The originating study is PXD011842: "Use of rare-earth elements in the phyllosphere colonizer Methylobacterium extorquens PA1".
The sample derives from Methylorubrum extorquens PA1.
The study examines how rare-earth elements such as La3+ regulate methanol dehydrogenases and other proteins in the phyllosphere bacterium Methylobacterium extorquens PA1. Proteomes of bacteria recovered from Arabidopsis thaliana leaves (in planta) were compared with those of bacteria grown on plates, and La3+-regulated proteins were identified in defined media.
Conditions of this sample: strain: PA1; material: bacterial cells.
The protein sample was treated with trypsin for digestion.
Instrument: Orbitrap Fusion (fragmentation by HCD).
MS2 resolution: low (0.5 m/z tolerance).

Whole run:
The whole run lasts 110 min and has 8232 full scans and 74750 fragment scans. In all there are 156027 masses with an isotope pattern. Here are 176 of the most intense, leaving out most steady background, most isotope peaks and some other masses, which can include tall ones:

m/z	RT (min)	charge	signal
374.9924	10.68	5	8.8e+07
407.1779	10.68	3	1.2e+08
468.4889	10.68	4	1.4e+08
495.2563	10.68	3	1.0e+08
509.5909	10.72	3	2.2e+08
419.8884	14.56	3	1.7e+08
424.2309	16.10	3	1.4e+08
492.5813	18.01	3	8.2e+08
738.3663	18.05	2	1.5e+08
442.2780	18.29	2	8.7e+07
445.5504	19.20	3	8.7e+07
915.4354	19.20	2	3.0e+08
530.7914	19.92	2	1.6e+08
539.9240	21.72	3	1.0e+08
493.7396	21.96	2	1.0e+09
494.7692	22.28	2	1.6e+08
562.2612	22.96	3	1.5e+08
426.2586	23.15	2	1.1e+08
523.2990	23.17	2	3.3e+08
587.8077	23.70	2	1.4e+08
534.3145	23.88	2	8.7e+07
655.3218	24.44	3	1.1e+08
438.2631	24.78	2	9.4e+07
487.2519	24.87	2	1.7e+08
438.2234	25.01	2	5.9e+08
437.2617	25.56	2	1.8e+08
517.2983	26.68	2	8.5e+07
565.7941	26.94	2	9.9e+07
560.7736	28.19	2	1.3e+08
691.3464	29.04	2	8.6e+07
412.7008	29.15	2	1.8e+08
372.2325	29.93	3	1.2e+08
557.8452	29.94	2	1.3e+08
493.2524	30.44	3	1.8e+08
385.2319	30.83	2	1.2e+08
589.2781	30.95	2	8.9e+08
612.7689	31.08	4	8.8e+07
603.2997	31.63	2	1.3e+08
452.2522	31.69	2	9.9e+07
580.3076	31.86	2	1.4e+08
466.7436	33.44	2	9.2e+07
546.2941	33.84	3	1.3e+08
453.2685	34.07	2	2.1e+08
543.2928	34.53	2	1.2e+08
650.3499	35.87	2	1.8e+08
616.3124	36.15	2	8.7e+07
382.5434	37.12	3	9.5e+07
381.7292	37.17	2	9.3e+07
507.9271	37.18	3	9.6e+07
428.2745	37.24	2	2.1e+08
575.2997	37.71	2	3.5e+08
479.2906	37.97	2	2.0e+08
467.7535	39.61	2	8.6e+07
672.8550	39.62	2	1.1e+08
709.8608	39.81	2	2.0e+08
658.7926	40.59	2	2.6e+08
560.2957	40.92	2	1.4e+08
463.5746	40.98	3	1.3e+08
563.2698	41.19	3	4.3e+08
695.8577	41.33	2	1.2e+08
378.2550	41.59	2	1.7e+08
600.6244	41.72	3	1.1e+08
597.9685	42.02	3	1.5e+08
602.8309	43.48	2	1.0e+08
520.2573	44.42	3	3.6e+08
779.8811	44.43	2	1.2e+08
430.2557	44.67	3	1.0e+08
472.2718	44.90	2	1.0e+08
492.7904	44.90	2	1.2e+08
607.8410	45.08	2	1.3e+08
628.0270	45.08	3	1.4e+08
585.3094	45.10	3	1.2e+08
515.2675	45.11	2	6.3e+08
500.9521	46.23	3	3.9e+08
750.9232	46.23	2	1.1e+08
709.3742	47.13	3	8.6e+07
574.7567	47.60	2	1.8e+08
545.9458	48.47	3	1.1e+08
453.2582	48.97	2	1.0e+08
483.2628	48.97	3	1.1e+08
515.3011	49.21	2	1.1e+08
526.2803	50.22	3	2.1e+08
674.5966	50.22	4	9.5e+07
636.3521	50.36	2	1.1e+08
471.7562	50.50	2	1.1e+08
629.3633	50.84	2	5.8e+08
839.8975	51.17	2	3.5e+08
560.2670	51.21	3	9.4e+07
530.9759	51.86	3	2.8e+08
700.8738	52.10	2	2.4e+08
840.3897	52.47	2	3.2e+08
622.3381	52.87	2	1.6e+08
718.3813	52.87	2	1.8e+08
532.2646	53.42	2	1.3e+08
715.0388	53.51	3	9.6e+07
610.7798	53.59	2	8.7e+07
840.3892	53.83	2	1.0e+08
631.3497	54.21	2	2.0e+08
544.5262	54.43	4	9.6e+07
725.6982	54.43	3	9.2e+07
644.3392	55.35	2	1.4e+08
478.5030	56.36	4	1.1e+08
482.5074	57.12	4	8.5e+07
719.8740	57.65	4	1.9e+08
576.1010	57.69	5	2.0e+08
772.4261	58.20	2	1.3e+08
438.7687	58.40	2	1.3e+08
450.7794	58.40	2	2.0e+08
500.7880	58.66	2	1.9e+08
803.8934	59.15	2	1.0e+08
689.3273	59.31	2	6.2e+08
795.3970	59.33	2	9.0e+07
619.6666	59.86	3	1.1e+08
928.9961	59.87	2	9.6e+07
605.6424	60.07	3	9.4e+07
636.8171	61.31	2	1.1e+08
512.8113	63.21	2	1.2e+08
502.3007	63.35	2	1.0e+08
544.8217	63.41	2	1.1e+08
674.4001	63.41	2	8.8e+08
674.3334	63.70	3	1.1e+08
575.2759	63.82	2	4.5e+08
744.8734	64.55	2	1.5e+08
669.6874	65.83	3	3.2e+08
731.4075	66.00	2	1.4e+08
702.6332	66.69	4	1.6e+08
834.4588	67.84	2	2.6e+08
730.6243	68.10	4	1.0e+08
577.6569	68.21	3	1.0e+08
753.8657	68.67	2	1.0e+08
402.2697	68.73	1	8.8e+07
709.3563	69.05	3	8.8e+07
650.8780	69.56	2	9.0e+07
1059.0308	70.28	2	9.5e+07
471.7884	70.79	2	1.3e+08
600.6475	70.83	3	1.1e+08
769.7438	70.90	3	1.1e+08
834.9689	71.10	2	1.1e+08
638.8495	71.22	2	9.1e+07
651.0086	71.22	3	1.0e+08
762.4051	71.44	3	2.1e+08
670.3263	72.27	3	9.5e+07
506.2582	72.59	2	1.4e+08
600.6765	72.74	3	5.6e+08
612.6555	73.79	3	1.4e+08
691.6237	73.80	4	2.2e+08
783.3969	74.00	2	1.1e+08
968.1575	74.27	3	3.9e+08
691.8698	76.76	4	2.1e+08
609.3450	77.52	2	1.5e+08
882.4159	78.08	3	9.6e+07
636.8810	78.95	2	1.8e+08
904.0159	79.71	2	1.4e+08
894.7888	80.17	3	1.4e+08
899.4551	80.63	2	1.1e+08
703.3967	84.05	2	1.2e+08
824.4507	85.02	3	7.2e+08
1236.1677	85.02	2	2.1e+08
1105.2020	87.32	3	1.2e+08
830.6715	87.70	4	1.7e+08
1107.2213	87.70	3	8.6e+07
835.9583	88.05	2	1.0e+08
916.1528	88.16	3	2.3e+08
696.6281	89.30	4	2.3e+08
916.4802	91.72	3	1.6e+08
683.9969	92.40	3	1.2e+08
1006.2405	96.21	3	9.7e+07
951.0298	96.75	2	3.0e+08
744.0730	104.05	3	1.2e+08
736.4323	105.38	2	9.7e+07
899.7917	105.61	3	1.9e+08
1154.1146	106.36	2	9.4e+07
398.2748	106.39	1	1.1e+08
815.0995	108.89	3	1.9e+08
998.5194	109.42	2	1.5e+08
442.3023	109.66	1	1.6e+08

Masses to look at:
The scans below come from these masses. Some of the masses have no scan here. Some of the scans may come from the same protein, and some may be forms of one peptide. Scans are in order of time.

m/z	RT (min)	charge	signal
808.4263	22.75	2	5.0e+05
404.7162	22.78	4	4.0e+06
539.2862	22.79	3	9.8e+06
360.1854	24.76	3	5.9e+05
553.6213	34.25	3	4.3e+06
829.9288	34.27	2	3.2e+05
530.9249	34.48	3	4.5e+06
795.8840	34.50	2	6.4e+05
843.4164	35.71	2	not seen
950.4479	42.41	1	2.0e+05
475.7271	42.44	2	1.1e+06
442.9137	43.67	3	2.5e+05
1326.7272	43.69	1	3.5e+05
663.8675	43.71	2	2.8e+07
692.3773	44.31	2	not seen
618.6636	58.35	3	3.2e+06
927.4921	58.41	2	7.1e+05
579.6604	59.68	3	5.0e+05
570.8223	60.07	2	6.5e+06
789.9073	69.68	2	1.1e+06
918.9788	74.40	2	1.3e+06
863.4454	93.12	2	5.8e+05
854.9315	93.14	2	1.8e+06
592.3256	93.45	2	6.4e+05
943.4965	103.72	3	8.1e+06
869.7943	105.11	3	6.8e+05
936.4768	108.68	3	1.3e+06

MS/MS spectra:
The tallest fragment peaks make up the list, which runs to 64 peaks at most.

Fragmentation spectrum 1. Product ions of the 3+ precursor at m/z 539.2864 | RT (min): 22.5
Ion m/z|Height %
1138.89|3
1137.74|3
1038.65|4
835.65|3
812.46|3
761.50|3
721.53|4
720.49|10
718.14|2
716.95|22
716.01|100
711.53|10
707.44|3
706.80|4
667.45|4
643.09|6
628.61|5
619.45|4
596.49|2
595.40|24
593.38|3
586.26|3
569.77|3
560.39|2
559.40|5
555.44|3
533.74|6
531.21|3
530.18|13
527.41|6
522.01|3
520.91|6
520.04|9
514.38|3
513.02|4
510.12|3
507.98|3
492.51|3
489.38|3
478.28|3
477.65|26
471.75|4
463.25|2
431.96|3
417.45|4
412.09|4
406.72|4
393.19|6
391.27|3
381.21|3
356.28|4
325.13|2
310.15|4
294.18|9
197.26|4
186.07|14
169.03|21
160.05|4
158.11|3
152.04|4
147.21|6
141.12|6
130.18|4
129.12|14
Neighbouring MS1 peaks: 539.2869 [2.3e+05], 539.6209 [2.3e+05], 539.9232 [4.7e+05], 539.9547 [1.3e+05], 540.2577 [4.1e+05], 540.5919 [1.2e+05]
Marked peaks:
m/z 147.21: y1 +K
m/z 294.18: y2 +F
m/z 393.19: y3 +V
m/z 619.45: y5 +PE
m/z 720.49: y6 +T
m/z 667.45: y11(2+)
m/z 716.01: y12(2+) +P
m/z 477.65: y12(3+)
m/z 186.07: b2 +GQ
m/z 391.27: b7(2+)
m/z 129.12: y1-H2O
m/z 169.03: b2-NH3
m/z 158.11: a2
m/z 721.53: y6+i
Likeliest peptide: GQPVRKDDTPEVFK
How sure: 0.99

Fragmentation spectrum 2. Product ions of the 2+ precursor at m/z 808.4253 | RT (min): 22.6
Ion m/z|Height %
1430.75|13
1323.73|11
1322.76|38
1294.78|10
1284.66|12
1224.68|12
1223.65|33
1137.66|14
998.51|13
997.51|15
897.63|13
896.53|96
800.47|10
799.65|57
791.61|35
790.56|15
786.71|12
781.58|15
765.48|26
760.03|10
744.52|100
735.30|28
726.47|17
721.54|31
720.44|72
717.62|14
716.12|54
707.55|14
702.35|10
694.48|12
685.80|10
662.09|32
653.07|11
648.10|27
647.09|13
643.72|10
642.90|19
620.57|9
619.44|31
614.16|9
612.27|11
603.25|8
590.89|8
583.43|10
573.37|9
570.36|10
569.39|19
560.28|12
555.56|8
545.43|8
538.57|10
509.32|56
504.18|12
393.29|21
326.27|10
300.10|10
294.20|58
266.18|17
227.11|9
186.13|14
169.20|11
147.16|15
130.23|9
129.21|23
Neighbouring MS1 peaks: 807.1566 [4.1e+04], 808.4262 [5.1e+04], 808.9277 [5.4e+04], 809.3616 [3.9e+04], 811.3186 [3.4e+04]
The same neutral mass as scan 1, at another charge and at about the same time. Shared peaks include that scan's b2, y1, y2, y3, y5, y6 and y12(2+).
Marked peaks:
m/z 147.16: y1 +K
m/z 294.20: y2 +F
m/z 393.29: y3 +V
m/z 619.44: y5 +PE
m/z 720.44: y6 +T
m/z 1430.75: y12
m/z 716.12: y12(2+)
m/z 186.13: b2 +GQ
m/z 781.58: b7
m/z 896.53: b8 +D
m/z 997.51: b9 +T
m/z 1223.65: b11 +PE
m/z 1322.76: b12 +V
m/z 662.09: b12(2+)
m/z 129.21: y1-H2O
m/z 702.35: y6-H2O
m/z 169.20: b2-NH3
m/z 266.18: b3-NH3
m/z 799.65: parent-H2O(2+)
m/z 620.57: y5+i
m/z 721.54: y6+i
m/z 897.63: b8+i
m/z 1224.68: b11+i
m/z 1323.73: b12+i
Likeliest peptide: GQPVRKDDTPEVFK
How sure: 0.99

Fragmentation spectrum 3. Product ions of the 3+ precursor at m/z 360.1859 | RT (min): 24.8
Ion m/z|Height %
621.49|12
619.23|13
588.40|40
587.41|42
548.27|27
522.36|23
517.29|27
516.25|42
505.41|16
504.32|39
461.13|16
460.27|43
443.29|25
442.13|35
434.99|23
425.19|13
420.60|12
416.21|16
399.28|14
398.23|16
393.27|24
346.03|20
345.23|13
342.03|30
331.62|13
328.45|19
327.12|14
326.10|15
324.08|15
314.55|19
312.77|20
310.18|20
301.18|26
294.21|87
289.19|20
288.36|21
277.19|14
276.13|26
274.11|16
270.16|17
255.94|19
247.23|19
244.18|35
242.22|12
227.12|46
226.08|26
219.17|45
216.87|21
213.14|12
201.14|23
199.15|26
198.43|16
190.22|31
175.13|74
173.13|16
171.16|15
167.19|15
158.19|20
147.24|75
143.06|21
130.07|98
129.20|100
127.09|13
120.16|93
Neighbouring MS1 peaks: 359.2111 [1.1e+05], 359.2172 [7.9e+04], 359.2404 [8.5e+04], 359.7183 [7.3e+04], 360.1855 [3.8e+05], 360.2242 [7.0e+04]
Against scan 2, this peptide measures about 537.30 Da lighter. Recurring here: that scan's y1, y2 and y3. Shifted by that mass: that scan's b7 to 244.18 (b2 here), b9 to 460.27 (b4 here).
Marked peaks:
m/z 147.24: y1 +K
m/z 294.21: y2 +F
m/z 393.27: y3 +V
m/z 522.36: y4 +E
m/z 310.18: y5(2+) +P
m/z 244.18: b2 +KD
m/z 460.27: b4 +DT
m/z 129.20: y1-H2O
m/z 227.12: b2-NH3
m/z 120.16: imm(F)
m/z 461.13: b4+i
Likeliest peptide: KDDTPEVFK
How sure: 0.99

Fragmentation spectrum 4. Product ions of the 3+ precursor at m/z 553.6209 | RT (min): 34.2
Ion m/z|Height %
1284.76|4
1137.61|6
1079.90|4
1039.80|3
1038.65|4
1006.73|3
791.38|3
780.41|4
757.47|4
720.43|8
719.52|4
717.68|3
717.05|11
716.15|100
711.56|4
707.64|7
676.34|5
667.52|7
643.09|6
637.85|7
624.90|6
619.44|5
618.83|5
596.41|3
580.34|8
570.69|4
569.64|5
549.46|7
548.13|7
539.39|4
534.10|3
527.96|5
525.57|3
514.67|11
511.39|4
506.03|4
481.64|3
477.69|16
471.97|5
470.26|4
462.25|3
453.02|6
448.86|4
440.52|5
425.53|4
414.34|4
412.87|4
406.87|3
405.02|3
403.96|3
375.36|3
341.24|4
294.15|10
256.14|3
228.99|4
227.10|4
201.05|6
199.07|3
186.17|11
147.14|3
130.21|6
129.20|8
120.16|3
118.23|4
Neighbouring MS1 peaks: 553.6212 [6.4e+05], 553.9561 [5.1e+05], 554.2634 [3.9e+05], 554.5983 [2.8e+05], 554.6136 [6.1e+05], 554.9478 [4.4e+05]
Compared with scan 1, the neutral mass is about 43.00 Da heavier. Recurring here: that scan's y1, y2, y5, y6, y11(2+), y12(2+) and y12(3+). Moved by the same mass, divided by the ion's charge: that scan's b2 to 228.99, b7(2+) to 412.87.
Marked peaks:
m/z 147.14: y1 +K
m/z 294.15: y2 +F
m/z 619.44: y5 +PEV
m/z 720.43: y6 +T
m/z 667.52: y11(2+)
m/z 716.15: y12(2+) +P
m/z 477.69: y12(3+)
m/z 228.99: b2 +(+43.01)-GQ
m/z 412.87: b7(2+)
m/z 470.26: b8(2+) +D
m/z 1137.61: b10 +TP
m/z 201.05: a2
m/z 514.67: y13-H2O(3+) or y13-NH3(3+)
m/z 120.16: imm(F)
Likeliest peptide: (+43.01)-GQPVRKDDTPEVFK
How sure: 0.90

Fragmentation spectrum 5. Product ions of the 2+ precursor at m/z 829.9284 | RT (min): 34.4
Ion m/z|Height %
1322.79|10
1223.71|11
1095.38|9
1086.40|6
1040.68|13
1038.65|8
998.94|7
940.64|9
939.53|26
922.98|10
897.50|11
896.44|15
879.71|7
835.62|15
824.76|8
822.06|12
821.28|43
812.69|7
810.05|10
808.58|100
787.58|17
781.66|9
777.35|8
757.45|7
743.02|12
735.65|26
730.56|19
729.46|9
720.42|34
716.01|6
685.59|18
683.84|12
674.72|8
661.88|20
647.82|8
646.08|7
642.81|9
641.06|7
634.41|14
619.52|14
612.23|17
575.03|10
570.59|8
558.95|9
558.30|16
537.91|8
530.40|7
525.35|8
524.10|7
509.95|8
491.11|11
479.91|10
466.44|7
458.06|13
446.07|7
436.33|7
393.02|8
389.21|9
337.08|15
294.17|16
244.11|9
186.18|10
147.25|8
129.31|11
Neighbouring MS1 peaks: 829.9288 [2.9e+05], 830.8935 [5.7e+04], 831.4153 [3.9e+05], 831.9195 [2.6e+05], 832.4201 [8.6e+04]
Marked peaks:
m/z 147.25: y1 +K
m/z 294.17: y2 +F
m/z 619.52: y5 +PEV
m/z 720.42: y6 +T
m/z 835.62: y7 +D
m/z 186.18: b2 +GQ
m/z 824.76: b7
m/z 939.53: b8 +D
m/z 1040.68: b9 +T
m/z 129.31: y1-H2O
m/z 821.28: parent-H2O(2+)
m/z 940.64: b8+i
Likeliest peptide: GQPVRK(+43.01)DDTPEVFK
How sure: 0.45
Not ruled out: (+43.01)-GQPVRKDDTPEVFK (0.40)
The doubt is over which residue is modified.

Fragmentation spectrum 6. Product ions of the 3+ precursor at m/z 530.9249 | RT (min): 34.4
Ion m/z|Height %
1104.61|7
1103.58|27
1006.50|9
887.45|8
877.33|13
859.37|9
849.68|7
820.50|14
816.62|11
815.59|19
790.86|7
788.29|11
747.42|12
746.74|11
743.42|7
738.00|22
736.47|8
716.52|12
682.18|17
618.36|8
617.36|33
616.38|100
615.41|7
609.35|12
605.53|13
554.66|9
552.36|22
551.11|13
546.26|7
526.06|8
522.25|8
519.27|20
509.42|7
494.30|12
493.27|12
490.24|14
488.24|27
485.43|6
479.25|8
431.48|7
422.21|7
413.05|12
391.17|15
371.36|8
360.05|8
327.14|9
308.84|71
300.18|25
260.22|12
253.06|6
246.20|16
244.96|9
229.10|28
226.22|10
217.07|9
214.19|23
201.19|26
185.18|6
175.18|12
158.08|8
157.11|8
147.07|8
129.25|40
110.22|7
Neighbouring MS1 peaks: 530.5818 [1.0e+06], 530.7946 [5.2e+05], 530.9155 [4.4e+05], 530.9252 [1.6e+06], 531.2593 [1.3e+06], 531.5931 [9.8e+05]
Marked peaks:
m/z 175.18: y1 +R
m/z 391.17: y3 +SE
m/z 519.27: y4 +Q
m/z 260.22: y4(2+)
m/z 308.84: y5(2+) +P
m/z 788.29: y7 +GD
m/z 859.37: y8 +A
m/z 1006.50: y9 +F
m/z 1103.58: y10 +P
m/z 552.36: y10(2+)
m/z 682.18: y12(2+) +MK
m/z 746.74: y13(2+) +E
m/z 229.10: b2 +VE
m/z 360.05: b3 +M
m/z 157.11: y1-H2O
m/z 479.25: b9-H2O(2+)
m/z 201.19: a2
m/z 488.24: b4 or b9(2+)
m/z 616.38: y5 or y11(2+)
m/z 1104.61: y10+i
Likeliest peptide: VEMKPFAGDPQSER
How sure: 0.99

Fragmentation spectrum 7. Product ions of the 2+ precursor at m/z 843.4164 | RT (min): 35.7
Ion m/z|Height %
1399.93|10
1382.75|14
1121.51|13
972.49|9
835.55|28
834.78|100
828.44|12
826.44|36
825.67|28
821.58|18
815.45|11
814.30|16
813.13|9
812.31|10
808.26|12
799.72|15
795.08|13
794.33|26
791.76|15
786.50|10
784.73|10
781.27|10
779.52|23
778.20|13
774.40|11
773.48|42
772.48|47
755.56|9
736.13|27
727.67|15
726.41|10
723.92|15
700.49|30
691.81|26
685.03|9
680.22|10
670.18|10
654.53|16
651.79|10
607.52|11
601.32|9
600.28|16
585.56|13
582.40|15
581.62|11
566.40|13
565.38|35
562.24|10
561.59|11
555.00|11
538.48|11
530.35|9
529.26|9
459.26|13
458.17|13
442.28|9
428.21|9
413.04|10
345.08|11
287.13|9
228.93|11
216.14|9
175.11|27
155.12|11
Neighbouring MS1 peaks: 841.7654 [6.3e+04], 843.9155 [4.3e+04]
Marked peaks:
m/z 175.11: y1 +R
m/z 565.38: y4 +YAR
m/z 680.22: y5 +D
m/z 529.26: y8(2+) +LTY
m/z 651.79: y11(2+) +GST
m/z 1399.93: y12 +P
m/z 700.49: y12(2+)
m/z 736.13: y13(2+) +A
m/z 786.50: y14(2+) +T
m/z 216.14: b2 +NT
m/z 287.13: b3 +A
m/z 1121.51: b11
m/z 1382.75: y12-NH3
m/z 826.44: b9-NH3 or y6-NH3
m/z 834.78: parent-H2O(2+)
m/z 566.40: y4+i
Likeliest peptide: NTAPGSTLTYDYARR
How sure: 0.99

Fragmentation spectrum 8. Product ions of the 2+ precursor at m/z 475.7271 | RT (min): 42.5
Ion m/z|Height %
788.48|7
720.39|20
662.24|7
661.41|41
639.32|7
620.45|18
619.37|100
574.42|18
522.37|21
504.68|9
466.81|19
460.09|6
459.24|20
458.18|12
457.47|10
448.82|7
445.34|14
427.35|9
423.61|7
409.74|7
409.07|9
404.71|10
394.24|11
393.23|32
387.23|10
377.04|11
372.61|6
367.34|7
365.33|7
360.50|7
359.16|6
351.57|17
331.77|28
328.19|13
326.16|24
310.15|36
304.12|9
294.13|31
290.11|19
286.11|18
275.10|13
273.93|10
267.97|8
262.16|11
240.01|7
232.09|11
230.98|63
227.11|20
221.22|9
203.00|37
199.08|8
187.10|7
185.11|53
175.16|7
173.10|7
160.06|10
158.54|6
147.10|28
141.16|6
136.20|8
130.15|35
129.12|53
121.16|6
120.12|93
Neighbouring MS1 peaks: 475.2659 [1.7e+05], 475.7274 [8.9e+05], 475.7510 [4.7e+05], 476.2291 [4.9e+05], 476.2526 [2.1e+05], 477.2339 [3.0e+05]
Relative to scan 3, the neutral mass is about 128.10 Da lighter. Recurring here: scan 3's y1, y2, y3, y4 and y5(2+).
Marked peaks:
m/z 147.10: y1 +K
m/z 294.13: y2 +F
m/z 393.23: y3 +V
m/z 522.37: y4 +E
m/z 619.37: y5 +P
m/z 310.15: y5(2+)
m/z 720.39: y6 +T
m/z 230.98: b2 +DD
m/z 129.12: y1-H2O
m/z 639.32: b6-H2O
m/z 203.00: a2
m/z 304.12: a3
m/z 466.81: parent-H2O(2+)
m/z 120.12: imm(F)
m/z 394.24: y3+i
m/z 620.45: y5+i
Likeliest peptide: DDTPEVFK
How sure: 0.99

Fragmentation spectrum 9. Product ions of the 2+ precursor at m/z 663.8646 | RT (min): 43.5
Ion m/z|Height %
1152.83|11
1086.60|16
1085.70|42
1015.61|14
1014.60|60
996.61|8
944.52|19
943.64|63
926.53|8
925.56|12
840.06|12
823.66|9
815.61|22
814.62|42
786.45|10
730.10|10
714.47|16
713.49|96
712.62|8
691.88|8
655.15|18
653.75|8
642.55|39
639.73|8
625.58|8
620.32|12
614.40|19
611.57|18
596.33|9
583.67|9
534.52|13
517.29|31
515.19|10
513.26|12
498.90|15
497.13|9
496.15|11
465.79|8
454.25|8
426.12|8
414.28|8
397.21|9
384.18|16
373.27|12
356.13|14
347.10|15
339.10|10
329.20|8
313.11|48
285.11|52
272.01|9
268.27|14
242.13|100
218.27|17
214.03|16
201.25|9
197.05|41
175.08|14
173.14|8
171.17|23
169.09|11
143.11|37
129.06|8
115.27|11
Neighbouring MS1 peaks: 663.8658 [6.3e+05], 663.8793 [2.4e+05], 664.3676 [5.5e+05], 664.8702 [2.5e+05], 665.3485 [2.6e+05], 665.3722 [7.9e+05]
Marked peaks:
m/z 218.27: y2 +AK
m/z 347.10: y3 +E
m/z 517.29: y5 +GL
m/z 713.49: y7 +PV
m/z 814.62: y8 +T
m/z 943.64: y9 +E
m/z 1014.60: y10 +A
m/z 1085.70: y11 +A
m/z 143.11: b2 +AA
m/z 242.13: b3 +V
m/z 313.11: b4 +A
m/z 384.18: b5 +A
m/z 513.26: b6 +E
m/z 614.40: b7 +T
m/z 129.06: y1-H2O
m/z 201.25: y2-NH3
m/z 329.20: y3-H2O
m/z 925.56: y9-H2O
m/z 996.61: y10-H2O
m/z 596.33: b7-H2O
m/z 115.27: a2
m/z 214.03: a3
m/z 655.15: parent-H2O(2+)
m/z 714.47: y7+i
m/z 815.61: y8+i
m/z 944.52: y9+i
m/z 1015.61: y10+i
m/z 1086.60: y11+i
Likeliest peptide: AAVAAETPVGLEAK
How sure: 0.99

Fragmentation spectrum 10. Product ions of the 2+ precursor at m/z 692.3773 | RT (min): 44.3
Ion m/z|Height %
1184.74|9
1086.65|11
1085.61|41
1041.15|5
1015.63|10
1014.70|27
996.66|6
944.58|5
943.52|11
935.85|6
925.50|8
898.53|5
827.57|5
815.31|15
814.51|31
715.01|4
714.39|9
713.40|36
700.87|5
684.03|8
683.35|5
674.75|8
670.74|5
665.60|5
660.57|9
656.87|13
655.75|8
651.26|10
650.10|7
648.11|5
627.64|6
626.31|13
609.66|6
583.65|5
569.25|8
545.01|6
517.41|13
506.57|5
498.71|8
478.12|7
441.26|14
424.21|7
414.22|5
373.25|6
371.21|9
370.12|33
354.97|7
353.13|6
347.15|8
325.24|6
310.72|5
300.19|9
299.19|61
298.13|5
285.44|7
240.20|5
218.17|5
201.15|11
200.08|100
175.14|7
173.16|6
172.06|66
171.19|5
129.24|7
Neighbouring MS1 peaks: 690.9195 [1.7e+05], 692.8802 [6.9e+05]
Compared with scan 9, this peptide measures about 57.03 Da heavier. Recurring here: that scan's y2, y3, y5, y7, y8, y9, y10 and y11. Shifted by that mass: that scan's b2 to 200.08, b3 to 299.19, b4 to 370.12, b5 to 441.26.
Marked peaks:
m/z 218.17: y2 +AK
m/z 347.15: y3 +E
m/z 517.41: y5 +GL
m/z 713.40: y7 +PV
m/z 814.51: y8 +T
m/z 943.52: y9 +E
m/z 1014.70: y10 +A
m/z 1085.61: y11 +A
m/z 1184.74: y12 +V
m/z 200.08: b2 +(+57.02)-AA
m/z 299.19: b3 +V
m/z 370.12: b4 +A
m/z 441.26: b5 +A
m/z 925.50: y9-H2O
m/z 996.66: y10-H2O
m/z 424.21: b5-NH3
m/z 172.06: a2
m/z 683.35: parent-H2O(2+)
m/z 371.21: b4+i
m/z 714.39: y7+i
m/z 944.58: y9+i
m/z 1015.63: y10+i
m/z 1086.65: y11+i
Likeliest peptide: (+57.02)-AAVAAETPVGLEAK
How sure: 0.50

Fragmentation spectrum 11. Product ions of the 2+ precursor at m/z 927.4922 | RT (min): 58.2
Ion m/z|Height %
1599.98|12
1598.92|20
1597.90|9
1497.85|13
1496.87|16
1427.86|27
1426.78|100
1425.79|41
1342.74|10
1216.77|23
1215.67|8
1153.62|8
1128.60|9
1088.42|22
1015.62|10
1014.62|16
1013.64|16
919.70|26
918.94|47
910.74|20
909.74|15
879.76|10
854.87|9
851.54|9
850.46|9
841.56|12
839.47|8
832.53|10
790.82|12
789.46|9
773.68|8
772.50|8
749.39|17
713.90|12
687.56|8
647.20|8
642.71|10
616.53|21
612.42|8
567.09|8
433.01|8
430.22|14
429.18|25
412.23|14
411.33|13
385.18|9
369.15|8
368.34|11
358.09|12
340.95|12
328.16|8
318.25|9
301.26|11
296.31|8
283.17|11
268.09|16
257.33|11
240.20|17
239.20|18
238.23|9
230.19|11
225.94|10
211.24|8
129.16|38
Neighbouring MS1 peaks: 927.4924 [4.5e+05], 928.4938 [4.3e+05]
Marked peaks:
m/z 616.53: y6
m/z 687.56: y7 +A
m/z 850.46: y8 +Y
m/z 1013.64: y9 +Y
m/z 1128.60: y10 +D
m/z 1215.67: y11 +S
m/z 1425.79: y13 +PL
m/z 1496.87: y14 +A
m/z 1597.90: y15 +T
m/z 257.33: b2 +KQ
m/z 841.56: b8
m/z 832.53: y8-H2O
m/z 239.20: b2-H2O
m/z 411.33: b4-H2O
m/z 412.23: b4-NH3
m/z 918.94: parent-H2O(2+)
m/z 1497.85: y14+i
Likeliest peptide: KQTAPLSDYYAGTGLLR
How sure: 0.99

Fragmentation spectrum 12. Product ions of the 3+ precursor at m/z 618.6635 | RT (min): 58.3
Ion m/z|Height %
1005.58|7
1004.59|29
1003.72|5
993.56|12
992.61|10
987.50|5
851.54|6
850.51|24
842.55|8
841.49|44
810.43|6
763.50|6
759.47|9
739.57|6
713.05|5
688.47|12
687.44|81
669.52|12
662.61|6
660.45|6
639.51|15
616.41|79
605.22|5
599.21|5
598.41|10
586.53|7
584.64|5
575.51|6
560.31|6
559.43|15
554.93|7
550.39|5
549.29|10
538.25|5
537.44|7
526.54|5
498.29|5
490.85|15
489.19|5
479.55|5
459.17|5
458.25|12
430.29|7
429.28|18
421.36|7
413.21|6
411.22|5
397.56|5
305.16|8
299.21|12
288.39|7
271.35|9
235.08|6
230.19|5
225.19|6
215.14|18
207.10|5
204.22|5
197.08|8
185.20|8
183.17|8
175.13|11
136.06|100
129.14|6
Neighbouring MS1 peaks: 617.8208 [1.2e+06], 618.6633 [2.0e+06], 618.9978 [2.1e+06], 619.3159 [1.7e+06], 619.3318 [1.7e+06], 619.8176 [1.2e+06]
The same neutral mass as scan 11, at another charge and at about the same time. Shared peaks include that scan's b8, y6, y7 and y8.
Marked peaks:
m/z 175.13: y1 +R
m/z 458.25: y4 +GLL
m/z 559.43: y5 +T
m/z 616.41: y6 +G
m/z 687.44: y7 +A
m/z 850.51: y8 +Y
m/z 129.14: b2(2+) +KQ
m/z 429.28: b4 +TA
m/z 215.14: b4(2+)
m/z 841.49: b8
m/z 421.36: b8(2+)
m/z 1004.59: b9 +Y
m/z 598.41: y6-H2O
m/z 669.52: y7-H2O
m/z 411.22: b4-H2O
m/z 987.50: b9-NH3
m/z 639.51: b6 or b12-H2O(2+)
m/z 136.06: imm(Y)
m/z 430.29: b4+i
m/z 560.31: y5+i
m/z 599.21: y6-H2O+i
m/z 688.47: y7+i
m/z 842.55: b8+i
m/z 851.54: y8+i
m/z 1005.58: b9+i
Likeliest peptide: KQTAPLSDYYAGTGLLR
How sure: 0.99

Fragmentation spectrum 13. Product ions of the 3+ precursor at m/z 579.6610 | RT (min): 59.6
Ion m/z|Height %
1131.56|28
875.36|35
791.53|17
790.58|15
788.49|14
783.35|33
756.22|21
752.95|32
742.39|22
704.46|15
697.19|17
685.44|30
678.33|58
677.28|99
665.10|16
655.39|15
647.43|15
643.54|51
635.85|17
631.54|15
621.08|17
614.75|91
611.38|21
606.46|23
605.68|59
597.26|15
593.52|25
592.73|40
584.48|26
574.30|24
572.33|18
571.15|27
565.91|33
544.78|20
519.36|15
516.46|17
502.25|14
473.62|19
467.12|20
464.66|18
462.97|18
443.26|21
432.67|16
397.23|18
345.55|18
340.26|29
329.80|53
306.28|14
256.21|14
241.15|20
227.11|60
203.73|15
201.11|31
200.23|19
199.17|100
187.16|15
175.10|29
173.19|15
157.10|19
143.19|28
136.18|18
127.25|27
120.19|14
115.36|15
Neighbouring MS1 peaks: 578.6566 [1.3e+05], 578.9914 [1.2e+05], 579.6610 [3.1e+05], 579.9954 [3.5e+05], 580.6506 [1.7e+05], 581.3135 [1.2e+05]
Marked peaks: no assignments
Likeliest peptide: none found

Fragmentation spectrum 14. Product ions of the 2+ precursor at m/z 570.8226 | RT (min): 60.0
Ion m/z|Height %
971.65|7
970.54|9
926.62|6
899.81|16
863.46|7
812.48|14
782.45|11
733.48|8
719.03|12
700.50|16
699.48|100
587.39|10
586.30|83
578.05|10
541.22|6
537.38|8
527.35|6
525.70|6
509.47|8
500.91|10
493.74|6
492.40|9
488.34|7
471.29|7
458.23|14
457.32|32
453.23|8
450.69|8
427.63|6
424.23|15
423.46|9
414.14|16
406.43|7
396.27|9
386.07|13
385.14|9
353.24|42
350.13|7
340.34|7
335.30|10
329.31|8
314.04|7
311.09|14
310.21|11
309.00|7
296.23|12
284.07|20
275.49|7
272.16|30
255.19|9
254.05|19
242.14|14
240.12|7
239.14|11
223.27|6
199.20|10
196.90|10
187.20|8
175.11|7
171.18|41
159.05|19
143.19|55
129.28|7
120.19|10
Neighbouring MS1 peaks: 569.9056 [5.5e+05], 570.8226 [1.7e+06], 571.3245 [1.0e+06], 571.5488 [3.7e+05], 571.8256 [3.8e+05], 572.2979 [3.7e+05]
Marked peaks:
m/z 175.11: y1 +R
m/z 272.16: y2 +P
m/z 386.07: y3 +N
m/z 457.32: y4 +A
m/z 586.30: y5 +E
m/z 699.48: y6 +L
m/z 350.13: y6(2+)
m/z 812.48: y7 +L
m/z 970.54: y9 +AS
m/z 171.18: b2 +GL
m/z 242.14: b3 +A
m/z 329.31: b4 +S
m/z 254.05: y2-H2O
m/z 311.09: b4-H2O
m/z 424.23: b5-H2O
m/z 537.38: b6-H2O
m/z 143.19: a2
m/z 527.35: a6
m/z 587.39: y5+i
m/z 700.50: y6+i
m/z 971.65: y9+i
Likeliest peptide: GLASLLEANPR
How sure: 0.99

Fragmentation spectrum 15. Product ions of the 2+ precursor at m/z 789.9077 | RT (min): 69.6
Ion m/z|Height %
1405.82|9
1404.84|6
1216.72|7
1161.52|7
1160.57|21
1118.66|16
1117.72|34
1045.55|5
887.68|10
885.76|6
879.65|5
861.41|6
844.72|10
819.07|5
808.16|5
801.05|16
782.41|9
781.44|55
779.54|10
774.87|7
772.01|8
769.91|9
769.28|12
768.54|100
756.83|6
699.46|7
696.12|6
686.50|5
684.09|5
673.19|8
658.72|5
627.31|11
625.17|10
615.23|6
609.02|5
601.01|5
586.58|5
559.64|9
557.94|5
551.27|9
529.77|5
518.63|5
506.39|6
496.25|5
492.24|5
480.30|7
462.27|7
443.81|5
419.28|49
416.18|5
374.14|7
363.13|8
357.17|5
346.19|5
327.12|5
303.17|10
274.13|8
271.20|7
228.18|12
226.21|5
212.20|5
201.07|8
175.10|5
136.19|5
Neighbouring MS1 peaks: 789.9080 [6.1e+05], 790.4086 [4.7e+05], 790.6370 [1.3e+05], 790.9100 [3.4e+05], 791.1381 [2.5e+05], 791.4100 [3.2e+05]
Marked peaks:
m/z 175.10: y1 +R
m/z 419.28: y3 +ML
m/z 779.54: y7
m/z 1117.72: y10 +PQL
m/z 1216.72: y11 +V
m/z 609.02: y11(2+)
m/z 363.13: b2 +(+43.01)-YR
m/z 462.27: b3 +V
m/z 887.68: b7
m/z 1045.55: b9 +TG
m/z 1160.57: b10 +D
m/z 1404.84: b12 +ML
m/z 346.19: b2-NH3
m/z 559.64: y10(2+) or b4
m/z 136.19: imm(Y)
m/z 1118.66: y10+i
m/z 1161.52: b10+i
Likeliest peptide: (+43.01)-YRVPQLSTGDMLR
How sure: 0.75

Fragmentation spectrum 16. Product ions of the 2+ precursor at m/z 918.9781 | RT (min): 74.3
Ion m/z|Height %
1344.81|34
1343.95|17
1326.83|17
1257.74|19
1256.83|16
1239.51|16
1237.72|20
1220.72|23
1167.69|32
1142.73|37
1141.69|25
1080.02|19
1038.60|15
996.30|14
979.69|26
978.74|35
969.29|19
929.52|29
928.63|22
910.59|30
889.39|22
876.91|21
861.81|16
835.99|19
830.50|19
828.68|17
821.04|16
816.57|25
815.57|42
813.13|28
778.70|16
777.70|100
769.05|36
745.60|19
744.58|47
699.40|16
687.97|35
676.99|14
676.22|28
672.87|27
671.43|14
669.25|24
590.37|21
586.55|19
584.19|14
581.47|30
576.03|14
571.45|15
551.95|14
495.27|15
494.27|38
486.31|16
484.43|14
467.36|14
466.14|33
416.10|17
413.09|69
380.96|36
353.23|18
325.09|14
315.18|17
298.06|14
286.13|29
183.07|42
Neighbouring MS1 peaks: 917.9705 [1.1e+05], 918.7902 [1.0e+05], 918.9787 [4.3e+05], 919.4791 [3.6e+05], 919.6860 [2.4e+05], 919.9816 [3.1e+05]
Marked peaks:
m/z 586.55: y5
m/z 744.58: y7 +GT
m/z 815.57: y8 +A
m/z 978.74: y9 +Y
m/z 1141.69: y10 +Y
m/z 571.45: y10(2+)
m/z 1256.83: y11 +D
m/z 1343.95: y12 +S
m/z 777.70: y14(2+) +PL
m/z 813.13: y15(2+) +A
m/z 380.96: b4
m/z 494.27: b5 +L
m/z 581.47: b6 +S
m/z 353.23: a4
m/z 495.27: b5+i
m/z 745.60: y7+i
m/z 816.57: y8+i
m/z 979.69: y9+i
Likeliest peptide: (-17.03)-QTAPLSDYYAGTGLLRK
How sure: 0.99

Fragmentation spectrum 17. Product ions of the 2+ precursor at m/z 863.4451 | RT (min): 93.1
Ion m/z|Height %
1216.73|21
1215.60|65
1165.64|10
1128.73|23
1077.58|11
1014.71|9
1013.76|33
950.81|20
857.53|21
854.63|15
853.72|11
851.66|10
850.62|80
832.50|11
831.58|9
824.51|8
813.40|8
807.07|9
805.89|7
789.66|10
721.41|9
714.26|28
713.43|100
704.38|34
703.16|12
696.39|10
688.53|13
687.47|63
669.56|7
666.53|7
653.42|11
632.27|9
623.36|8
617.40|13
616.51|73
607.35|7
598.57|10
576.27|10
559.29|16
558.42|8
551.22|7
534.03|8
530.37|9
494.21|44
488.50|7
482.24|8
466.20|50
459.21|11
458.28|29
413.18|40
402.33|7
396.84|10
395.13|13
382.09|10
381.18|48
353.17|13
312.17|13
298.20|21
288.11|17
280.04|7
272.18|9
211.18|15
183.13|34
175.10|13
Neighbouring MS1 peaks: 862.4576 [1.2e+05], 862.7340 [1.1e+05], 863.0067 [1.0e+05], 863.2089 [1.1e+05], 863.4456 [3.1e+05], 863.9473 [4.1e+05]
Compared with scan 12, this peptide measures about 128.09 Da lighter. Recurring here: scan 12's y1, y4, y5, y6, y7 and y8. Shifted by that mass: that scan's b8 to 713.43 (b7 here).
Marked peaks:
m/z 175.10: y1 +R
m/z 288.11: y2 +L
m/z 458.28: y4 +GL
m/z 559.29: y5 +T
m/z 616.51: y6 +G
m/z 687.47: y7 +A
m/z 850.62: y8 +Y
m/z 1013.76: y9 +Y
m/z 1128.73: y10 +D
m/z 1215.60: y11 +S
m/z 713.43: b7
m/z 669.56: y7-H2O
m/z 832.50: y8-H2O
m/z 381.18: b4-NH3
m/z 494.21: b5-NH3
m/z 696.39: b7-NH3
m/z 598.57: b6 or y6-H2O
m/z 854.63: parent-H2O(2+)
m/z 382.09: b4-NH3+i
m/z 459.21: y4+i
m/z 617.40: y6+i
m/z 688.53: y7+i
m/z 714.26: b7+i
m/z 851.66: y8+i
m/z 1014.71: y9+i
m/z 1216.73: y11+i
Likeliest peptide: QTAPLSDYYAGTGLLR
How sure: 0.99

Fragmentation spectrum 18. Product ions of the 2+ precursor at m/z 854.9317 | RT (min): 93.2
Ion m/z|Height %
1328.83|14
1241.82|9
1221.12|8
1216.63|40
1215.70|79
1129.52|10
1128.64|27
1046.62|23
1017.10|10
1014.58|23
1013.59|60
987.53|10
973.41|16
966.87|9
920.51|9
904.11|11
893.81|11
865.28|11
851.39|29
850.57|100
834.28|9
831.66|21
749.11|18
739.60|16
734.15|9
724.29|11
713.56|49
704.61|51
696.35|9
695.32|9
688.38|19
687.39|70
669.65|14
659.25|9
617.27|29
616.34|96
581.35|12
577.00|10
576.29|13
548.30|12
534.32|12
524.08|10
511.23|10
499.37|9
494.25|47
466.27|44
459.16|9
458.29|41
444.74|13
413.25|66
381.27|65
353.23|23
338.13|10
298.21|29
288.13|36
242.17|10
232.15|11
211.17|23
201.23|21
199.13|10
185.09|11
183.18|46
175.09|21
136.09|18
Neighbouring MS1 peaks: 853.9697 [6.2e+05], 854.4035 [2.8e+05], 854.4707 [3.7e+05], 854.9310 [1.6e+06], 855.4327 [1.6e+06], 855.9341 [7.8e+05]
Relative to scan 17, the neutral mass is about 17.03 Da lighter. Recurring here: that scan's y2, y4, y6, y7, y8, y9, y10 and y11.
Marked peaks:
m/z 175.09: y1 +R
m/z 288.13: y2 +L
m/z 458.29: y4 +GL
m/z 616.34: y6 +GT
m/z 687.39: y7 +A
m/z 850.57: y8 +Y
m/z 1013.59: y9 +Y
m/z 1128.64: y10 +D
m/z 1215.70: y11 +S
m/z 1328.83: y12 +L
m/z 713.56: y13(2+) +P
m/z 749.11: y14(2+) +A
m/z 381.27: b4
m/z 494.25: b5 +L
m/z 581.35: b6 +S
m/z 185.09: a2
m/z 353.23: a4
m/z 466.27: a5
m/z 136.09: imm(Y)
m/z 459.16: y4+i
m/z 617.27: y6+i
m/z 688.38: y7+i
m/z 851.39: y8+i
m/z 1014.58: y9+i
m/z 1129.52: y10+i
m/z 1216.63: y11+i
Likeliest peptide: (-17.03)-QTAPLSDYYAGTGLLR
How sure: 0.99

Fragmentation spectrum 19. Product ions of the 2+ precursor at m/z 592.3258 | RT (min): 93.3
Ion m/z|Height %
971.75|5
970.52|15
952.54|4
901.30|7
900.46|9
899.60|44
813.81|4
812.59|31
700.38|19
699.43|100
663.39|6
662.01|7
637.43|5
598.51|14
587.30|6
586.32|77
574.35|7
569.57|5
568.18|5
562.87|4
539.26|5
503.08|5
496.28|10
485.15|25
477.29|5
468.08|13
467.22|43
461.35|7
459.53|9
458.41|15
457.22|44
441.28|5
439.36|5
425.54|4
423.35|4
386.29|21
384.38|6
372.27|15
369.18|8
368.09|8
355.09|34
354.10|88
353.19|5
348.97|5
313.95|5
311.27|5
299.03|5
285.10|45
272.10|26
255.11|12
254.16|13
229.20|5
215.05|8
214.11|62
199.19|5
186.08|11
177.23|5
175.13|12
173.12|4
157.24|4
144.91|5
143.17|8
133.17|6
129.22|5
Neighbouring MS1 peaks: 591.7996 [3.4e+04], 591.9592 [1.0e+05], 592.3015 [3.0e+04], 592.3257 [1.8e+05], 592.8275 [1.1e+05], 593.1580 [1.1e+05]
Compared with scan 14, the neutral mass is about 43.01 Da heavier. Shared peaks include scan 14's y1, y2, y3, y4, y5, y6, y7 and y9. Shifted by that mass: scan 14's b2 to 214.11, b3 to 285.10, b4 to 372.27.
Marked peaks:
m/z 175.13: y1 +R
m/z 272.10: y2 +P
m/z 386.29: y3 +N
m/z 457.22: y4 +A
m/z 586.32: y5 +E
m/z 699.43: y6 +L
m/z 812.59: y7 +L
m/z 899.60: y8 +S
m/z 970.52: y9 +A
m/z 214.11: b2 +(+43.01)-GL
m/z 285.10: b3 +A
m/z 372.27: b4 +S
m/z 485.15: b5 +L
m/z 598.51: b6 +L
m/z 254.16: y2-H2O
m/z 369.18: y3-NH3
m/z 952.54: y9-H2O
m/z 354.10: b4-H2O
m/z 467.22: b5-H2O
m/z 186.08: a2
m/z 458.41: y4+i
m/z 468.08: b5-H2O+i
m/z 587.30: y5+i
m/z 700.38: y6+i
m/z 900.46: y8+i
Likeliest peptide: (+43.01)-GLASLLEANPR
How sure: 0.90

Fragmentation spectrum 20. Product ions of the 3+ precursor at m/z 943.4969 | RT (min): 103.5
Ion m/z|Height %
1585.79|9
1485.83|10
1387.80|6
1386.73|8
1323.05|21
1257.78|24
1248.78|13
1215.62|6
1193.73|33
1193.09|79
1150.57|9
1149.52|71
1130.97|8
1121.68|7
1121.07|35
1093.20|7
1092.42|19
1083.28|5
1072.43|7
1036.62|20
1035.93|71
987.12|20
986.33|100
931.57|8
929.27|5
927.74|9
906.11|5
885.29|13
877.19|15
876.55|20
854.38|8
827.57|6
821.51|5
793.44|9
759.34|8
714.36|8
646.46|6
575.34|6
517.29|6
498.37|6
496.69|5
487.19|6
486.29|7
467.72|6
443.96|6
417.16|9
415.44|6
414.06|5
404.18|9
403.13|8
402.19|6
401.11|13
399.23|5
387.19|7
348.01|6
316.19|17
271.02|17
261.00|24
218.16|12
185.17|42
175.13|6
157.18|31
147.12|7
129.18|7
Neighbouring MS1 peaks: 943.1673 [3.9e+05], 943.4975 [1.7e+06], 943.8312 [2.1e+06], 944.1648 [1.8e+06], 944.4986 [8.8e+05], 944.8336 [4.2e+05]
Marked peaks:
m/z 147.12: y1 +K
m/z 218.16: y2 +A
m/z 404.18: y4 +AD
m/z 931.57: y8
m/z 1386.73: y13
m/z 1485.83: y14 +V
m/z 885.29: y17(2+) +AIV
m/z 986.33: y19(2+) +SD
m/z 1035.93: y20(2+) +V
m/z 1092.42: y21(2+) +L
m/z 1121.07: y22(2+) +G
m/z 1149.52: y23(2+) +G
m/z 1193.09: y24(2+) +S
m/z 1323.05: y26(2+) +ME
m/z 185.17: b2 +AI
m/z 316.19: b3 +M
m/z 646.46: b7
m/z 759.34: b8 +L
m/z 1248.78: b25(2+)
m/z 129.18: y1-H2O
m/z 387.19: y4-NH3
m/z 1083.28: y21-H2O(2+)
m/z 157.18: a2
m/z 417.16: a4
m/z 1387.80: y13+i
Likeliest peptide: AIMESGGLVSDAIVVGIVADRIEEADAK
How sure: 0.99

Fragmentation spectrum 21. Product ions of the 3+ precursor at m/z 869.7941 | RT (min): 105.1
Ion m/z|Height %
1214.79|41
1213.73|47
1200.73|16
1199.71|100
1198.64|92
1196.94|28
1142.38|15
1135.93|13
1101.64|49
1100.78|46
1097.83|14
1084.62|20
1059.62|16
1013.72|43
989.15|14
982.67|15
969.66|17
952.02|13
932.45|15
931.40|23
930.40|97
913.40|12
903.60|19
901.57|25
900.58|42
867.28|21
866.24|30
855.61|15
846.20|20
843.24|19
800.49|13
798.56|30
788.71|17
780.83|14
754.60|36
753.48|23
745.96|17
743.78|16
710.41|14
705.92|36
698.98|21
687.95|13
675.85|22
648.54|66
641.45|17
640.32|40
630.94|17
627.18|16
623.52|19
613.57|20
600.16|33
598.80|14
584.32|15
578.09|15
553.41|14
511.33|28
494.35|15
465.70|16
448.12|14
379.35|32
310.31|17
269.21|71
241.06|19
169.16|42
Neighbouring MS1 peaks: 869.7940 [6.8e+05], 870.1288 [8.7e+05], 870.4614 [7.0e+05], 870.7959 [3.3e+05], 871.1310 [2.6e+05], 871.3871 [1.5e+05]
Marked peaks:
m/z 511.33: y4
m/z 640.32: y5 +E
m/z 753.48: y6 +L
m/z 900.58: y7 +F
m/z 1013.72: y8 +L
m/z 1100.78: y9 +S
m/z 1213.73: y10 +L
m/z 675.85: y18(3+)
m/z 930.40: b9
m/z 1084.62: b11 +PG
m/z 1198.64: b12 +N
m/z 600.16: b12(2+)
m/z 648.54: b13(2+) +P
m/z 754.60: b15(2+) +VL
m/z 379.35: y3-H2O
m/z 494.35: y4-NH3
m/z 641.45: y5+i
m/z 901.57: y7+i
m/z 931.40: b9+i
m/z 1214.79: y10+i
Likeliest peptide: LPAGPFTDMPGNPVLSLFLENHLK
How sure: 0.90

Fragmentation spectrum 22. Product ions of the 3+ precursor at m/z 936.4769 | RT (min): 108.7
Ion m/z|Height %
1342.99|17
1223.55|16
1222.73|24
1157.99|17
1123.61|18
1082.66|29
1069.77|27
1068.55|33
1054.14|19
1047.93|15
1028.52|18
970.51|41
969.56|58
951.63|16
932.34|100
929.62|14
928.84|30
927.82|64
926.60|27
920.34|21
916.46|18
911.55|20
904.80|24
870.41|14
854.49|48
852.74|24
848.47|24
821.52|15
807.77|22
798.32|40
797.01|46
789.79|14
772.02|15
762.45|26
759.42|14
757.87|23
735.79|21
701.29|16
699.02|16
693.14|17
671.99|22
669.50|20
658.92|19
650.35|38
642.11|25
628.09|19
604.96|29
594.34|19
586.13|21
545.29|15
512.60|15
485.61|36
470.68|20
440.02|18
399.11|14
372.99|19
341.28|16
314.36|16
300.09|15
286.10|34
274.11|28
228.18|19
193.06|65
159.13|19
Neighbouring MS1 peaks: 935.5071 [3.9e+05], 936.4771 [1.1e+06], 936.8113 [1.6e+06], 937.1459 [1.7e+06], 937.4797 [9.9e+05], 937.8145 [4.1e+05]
Marked peaks:
m/z 193.06: y2 +SS
m/z 650.35: y6
m/z 854.49: y8 +GF
m/z 1082.66: y10 +LD
m/z 286.10: b3 +IDG
m/z 545.29: b5 +MK
m/z 1068.55: b10
m/z 1157.99: b22(2+)
m/z 762.45: b15-H2O(2+)
m/z 399.11: b4-H2O or y7(2+)
m/z 485.61: b9(2+) or y9(2+)
m/z 870.41: b8 or y17(2+)
m/z 920.34: b18(2+) or y18(2+)
Likeliest peptide: IDGMKPIDVVTGDVTALLDGFRETASS
How sure: 0.99

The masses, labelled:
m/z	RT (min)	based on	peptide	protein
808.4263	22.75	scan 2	GQPVRKDDTPEVFK	adk
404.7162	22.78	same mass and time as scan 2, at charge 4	GQPVRKDDTPEVFK	adk
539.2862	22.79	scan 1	GQPVRKDDTPEVFK	adk
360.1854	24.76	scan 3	KDDTPEVFK	adk
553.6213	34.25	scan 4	(+43.01)-GQPVRKDDTPEVFK	adk
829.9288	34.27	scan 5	GQPVRK(+43.01)DDTPEVFK (site uncertain)	adk
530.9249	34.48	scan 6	VEMKPFAGDPQSER	Uncharacterized protein (A0AAX3WKG7)
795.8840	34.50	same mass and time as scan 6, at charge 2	VEMKPFAGDPQSER	Uncharacterized protein (A0AAX3WKG7)
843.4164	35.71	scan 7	NTAPGSTLTYDYARR	Uncharacterized protein (A0AAX3WKG7)
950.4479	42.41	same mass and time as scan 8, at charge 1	DDTPEVFK	adk
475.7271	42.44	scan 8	DDTPEVFK	adk
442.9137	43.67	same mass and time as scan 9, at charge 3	AAVAAETPVGLEAK	adk
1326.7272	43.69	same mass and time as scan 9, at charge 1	AAVAAETPVGLEAK	adk
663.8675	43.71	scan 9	AAVAAETPVGLEAK	adk
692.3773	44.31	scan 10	(+57.02)-AAVAAETPVGLEAK (uncertain)	adk, if the peptide is right
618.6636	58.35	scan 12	KQTAPLSDYYAGTGLLR	adk
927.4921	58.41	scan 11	KQTAPLSDYYAGTGLLR	adk
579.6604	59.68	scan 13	unlabelled	-
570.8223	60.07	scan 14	GLASLLEANPR	Uncharacterized protein (A0AAX3WKG7)
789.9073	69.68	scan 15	(+43.01)-YRVPQLSTGDMLR (uncertain)	adk, if the peptide is right
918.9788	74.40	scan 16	(-17.03)-QTAPLSDYYAGTGLLRK	adk
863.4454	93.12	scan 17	QTAPLSDYYAGTGLLR	adk
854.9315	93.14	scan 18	(-17.03)-QTAPLSDYYAGTGLLR	adk
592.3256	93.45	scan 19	(+43.01)-GLASLLEANPR	Uncharacterized protein (A0AAX3WKG7)
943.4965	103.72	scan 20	AIMESGGLVSDAIVVGIVADRIEEADAK	adk
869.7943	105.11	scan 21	LPAGPFTDMPGNPVLSLFLENHLK	Uncharacterized protein (A0AAX3WKG7)
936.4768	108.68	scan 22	IDGMKPIDVVTGDVTALLDGFRETASS	adk

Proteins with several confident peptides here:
- Scans 1, 2, 3, 4, 5, 8, 9, 11, 12, 16, 17, 18, 20 and 22: 9 peptides of Adenylate kinase (adk, A9W4R9, Methylorubrum extorquens). These scans cover residues 37-78, 135-148 and 156-200 of its 200 residues. Scans 10 and 15 may belong here too.
- Scans 6, 7, 14, 19 and 21: 4 peptides of Uncharacterized protein (KEC54_10290, A0AAX3WKG7, Methylorubrum extorquens). These scans cover residues 65-79, 121-155 and 188-201 of its 249 residues.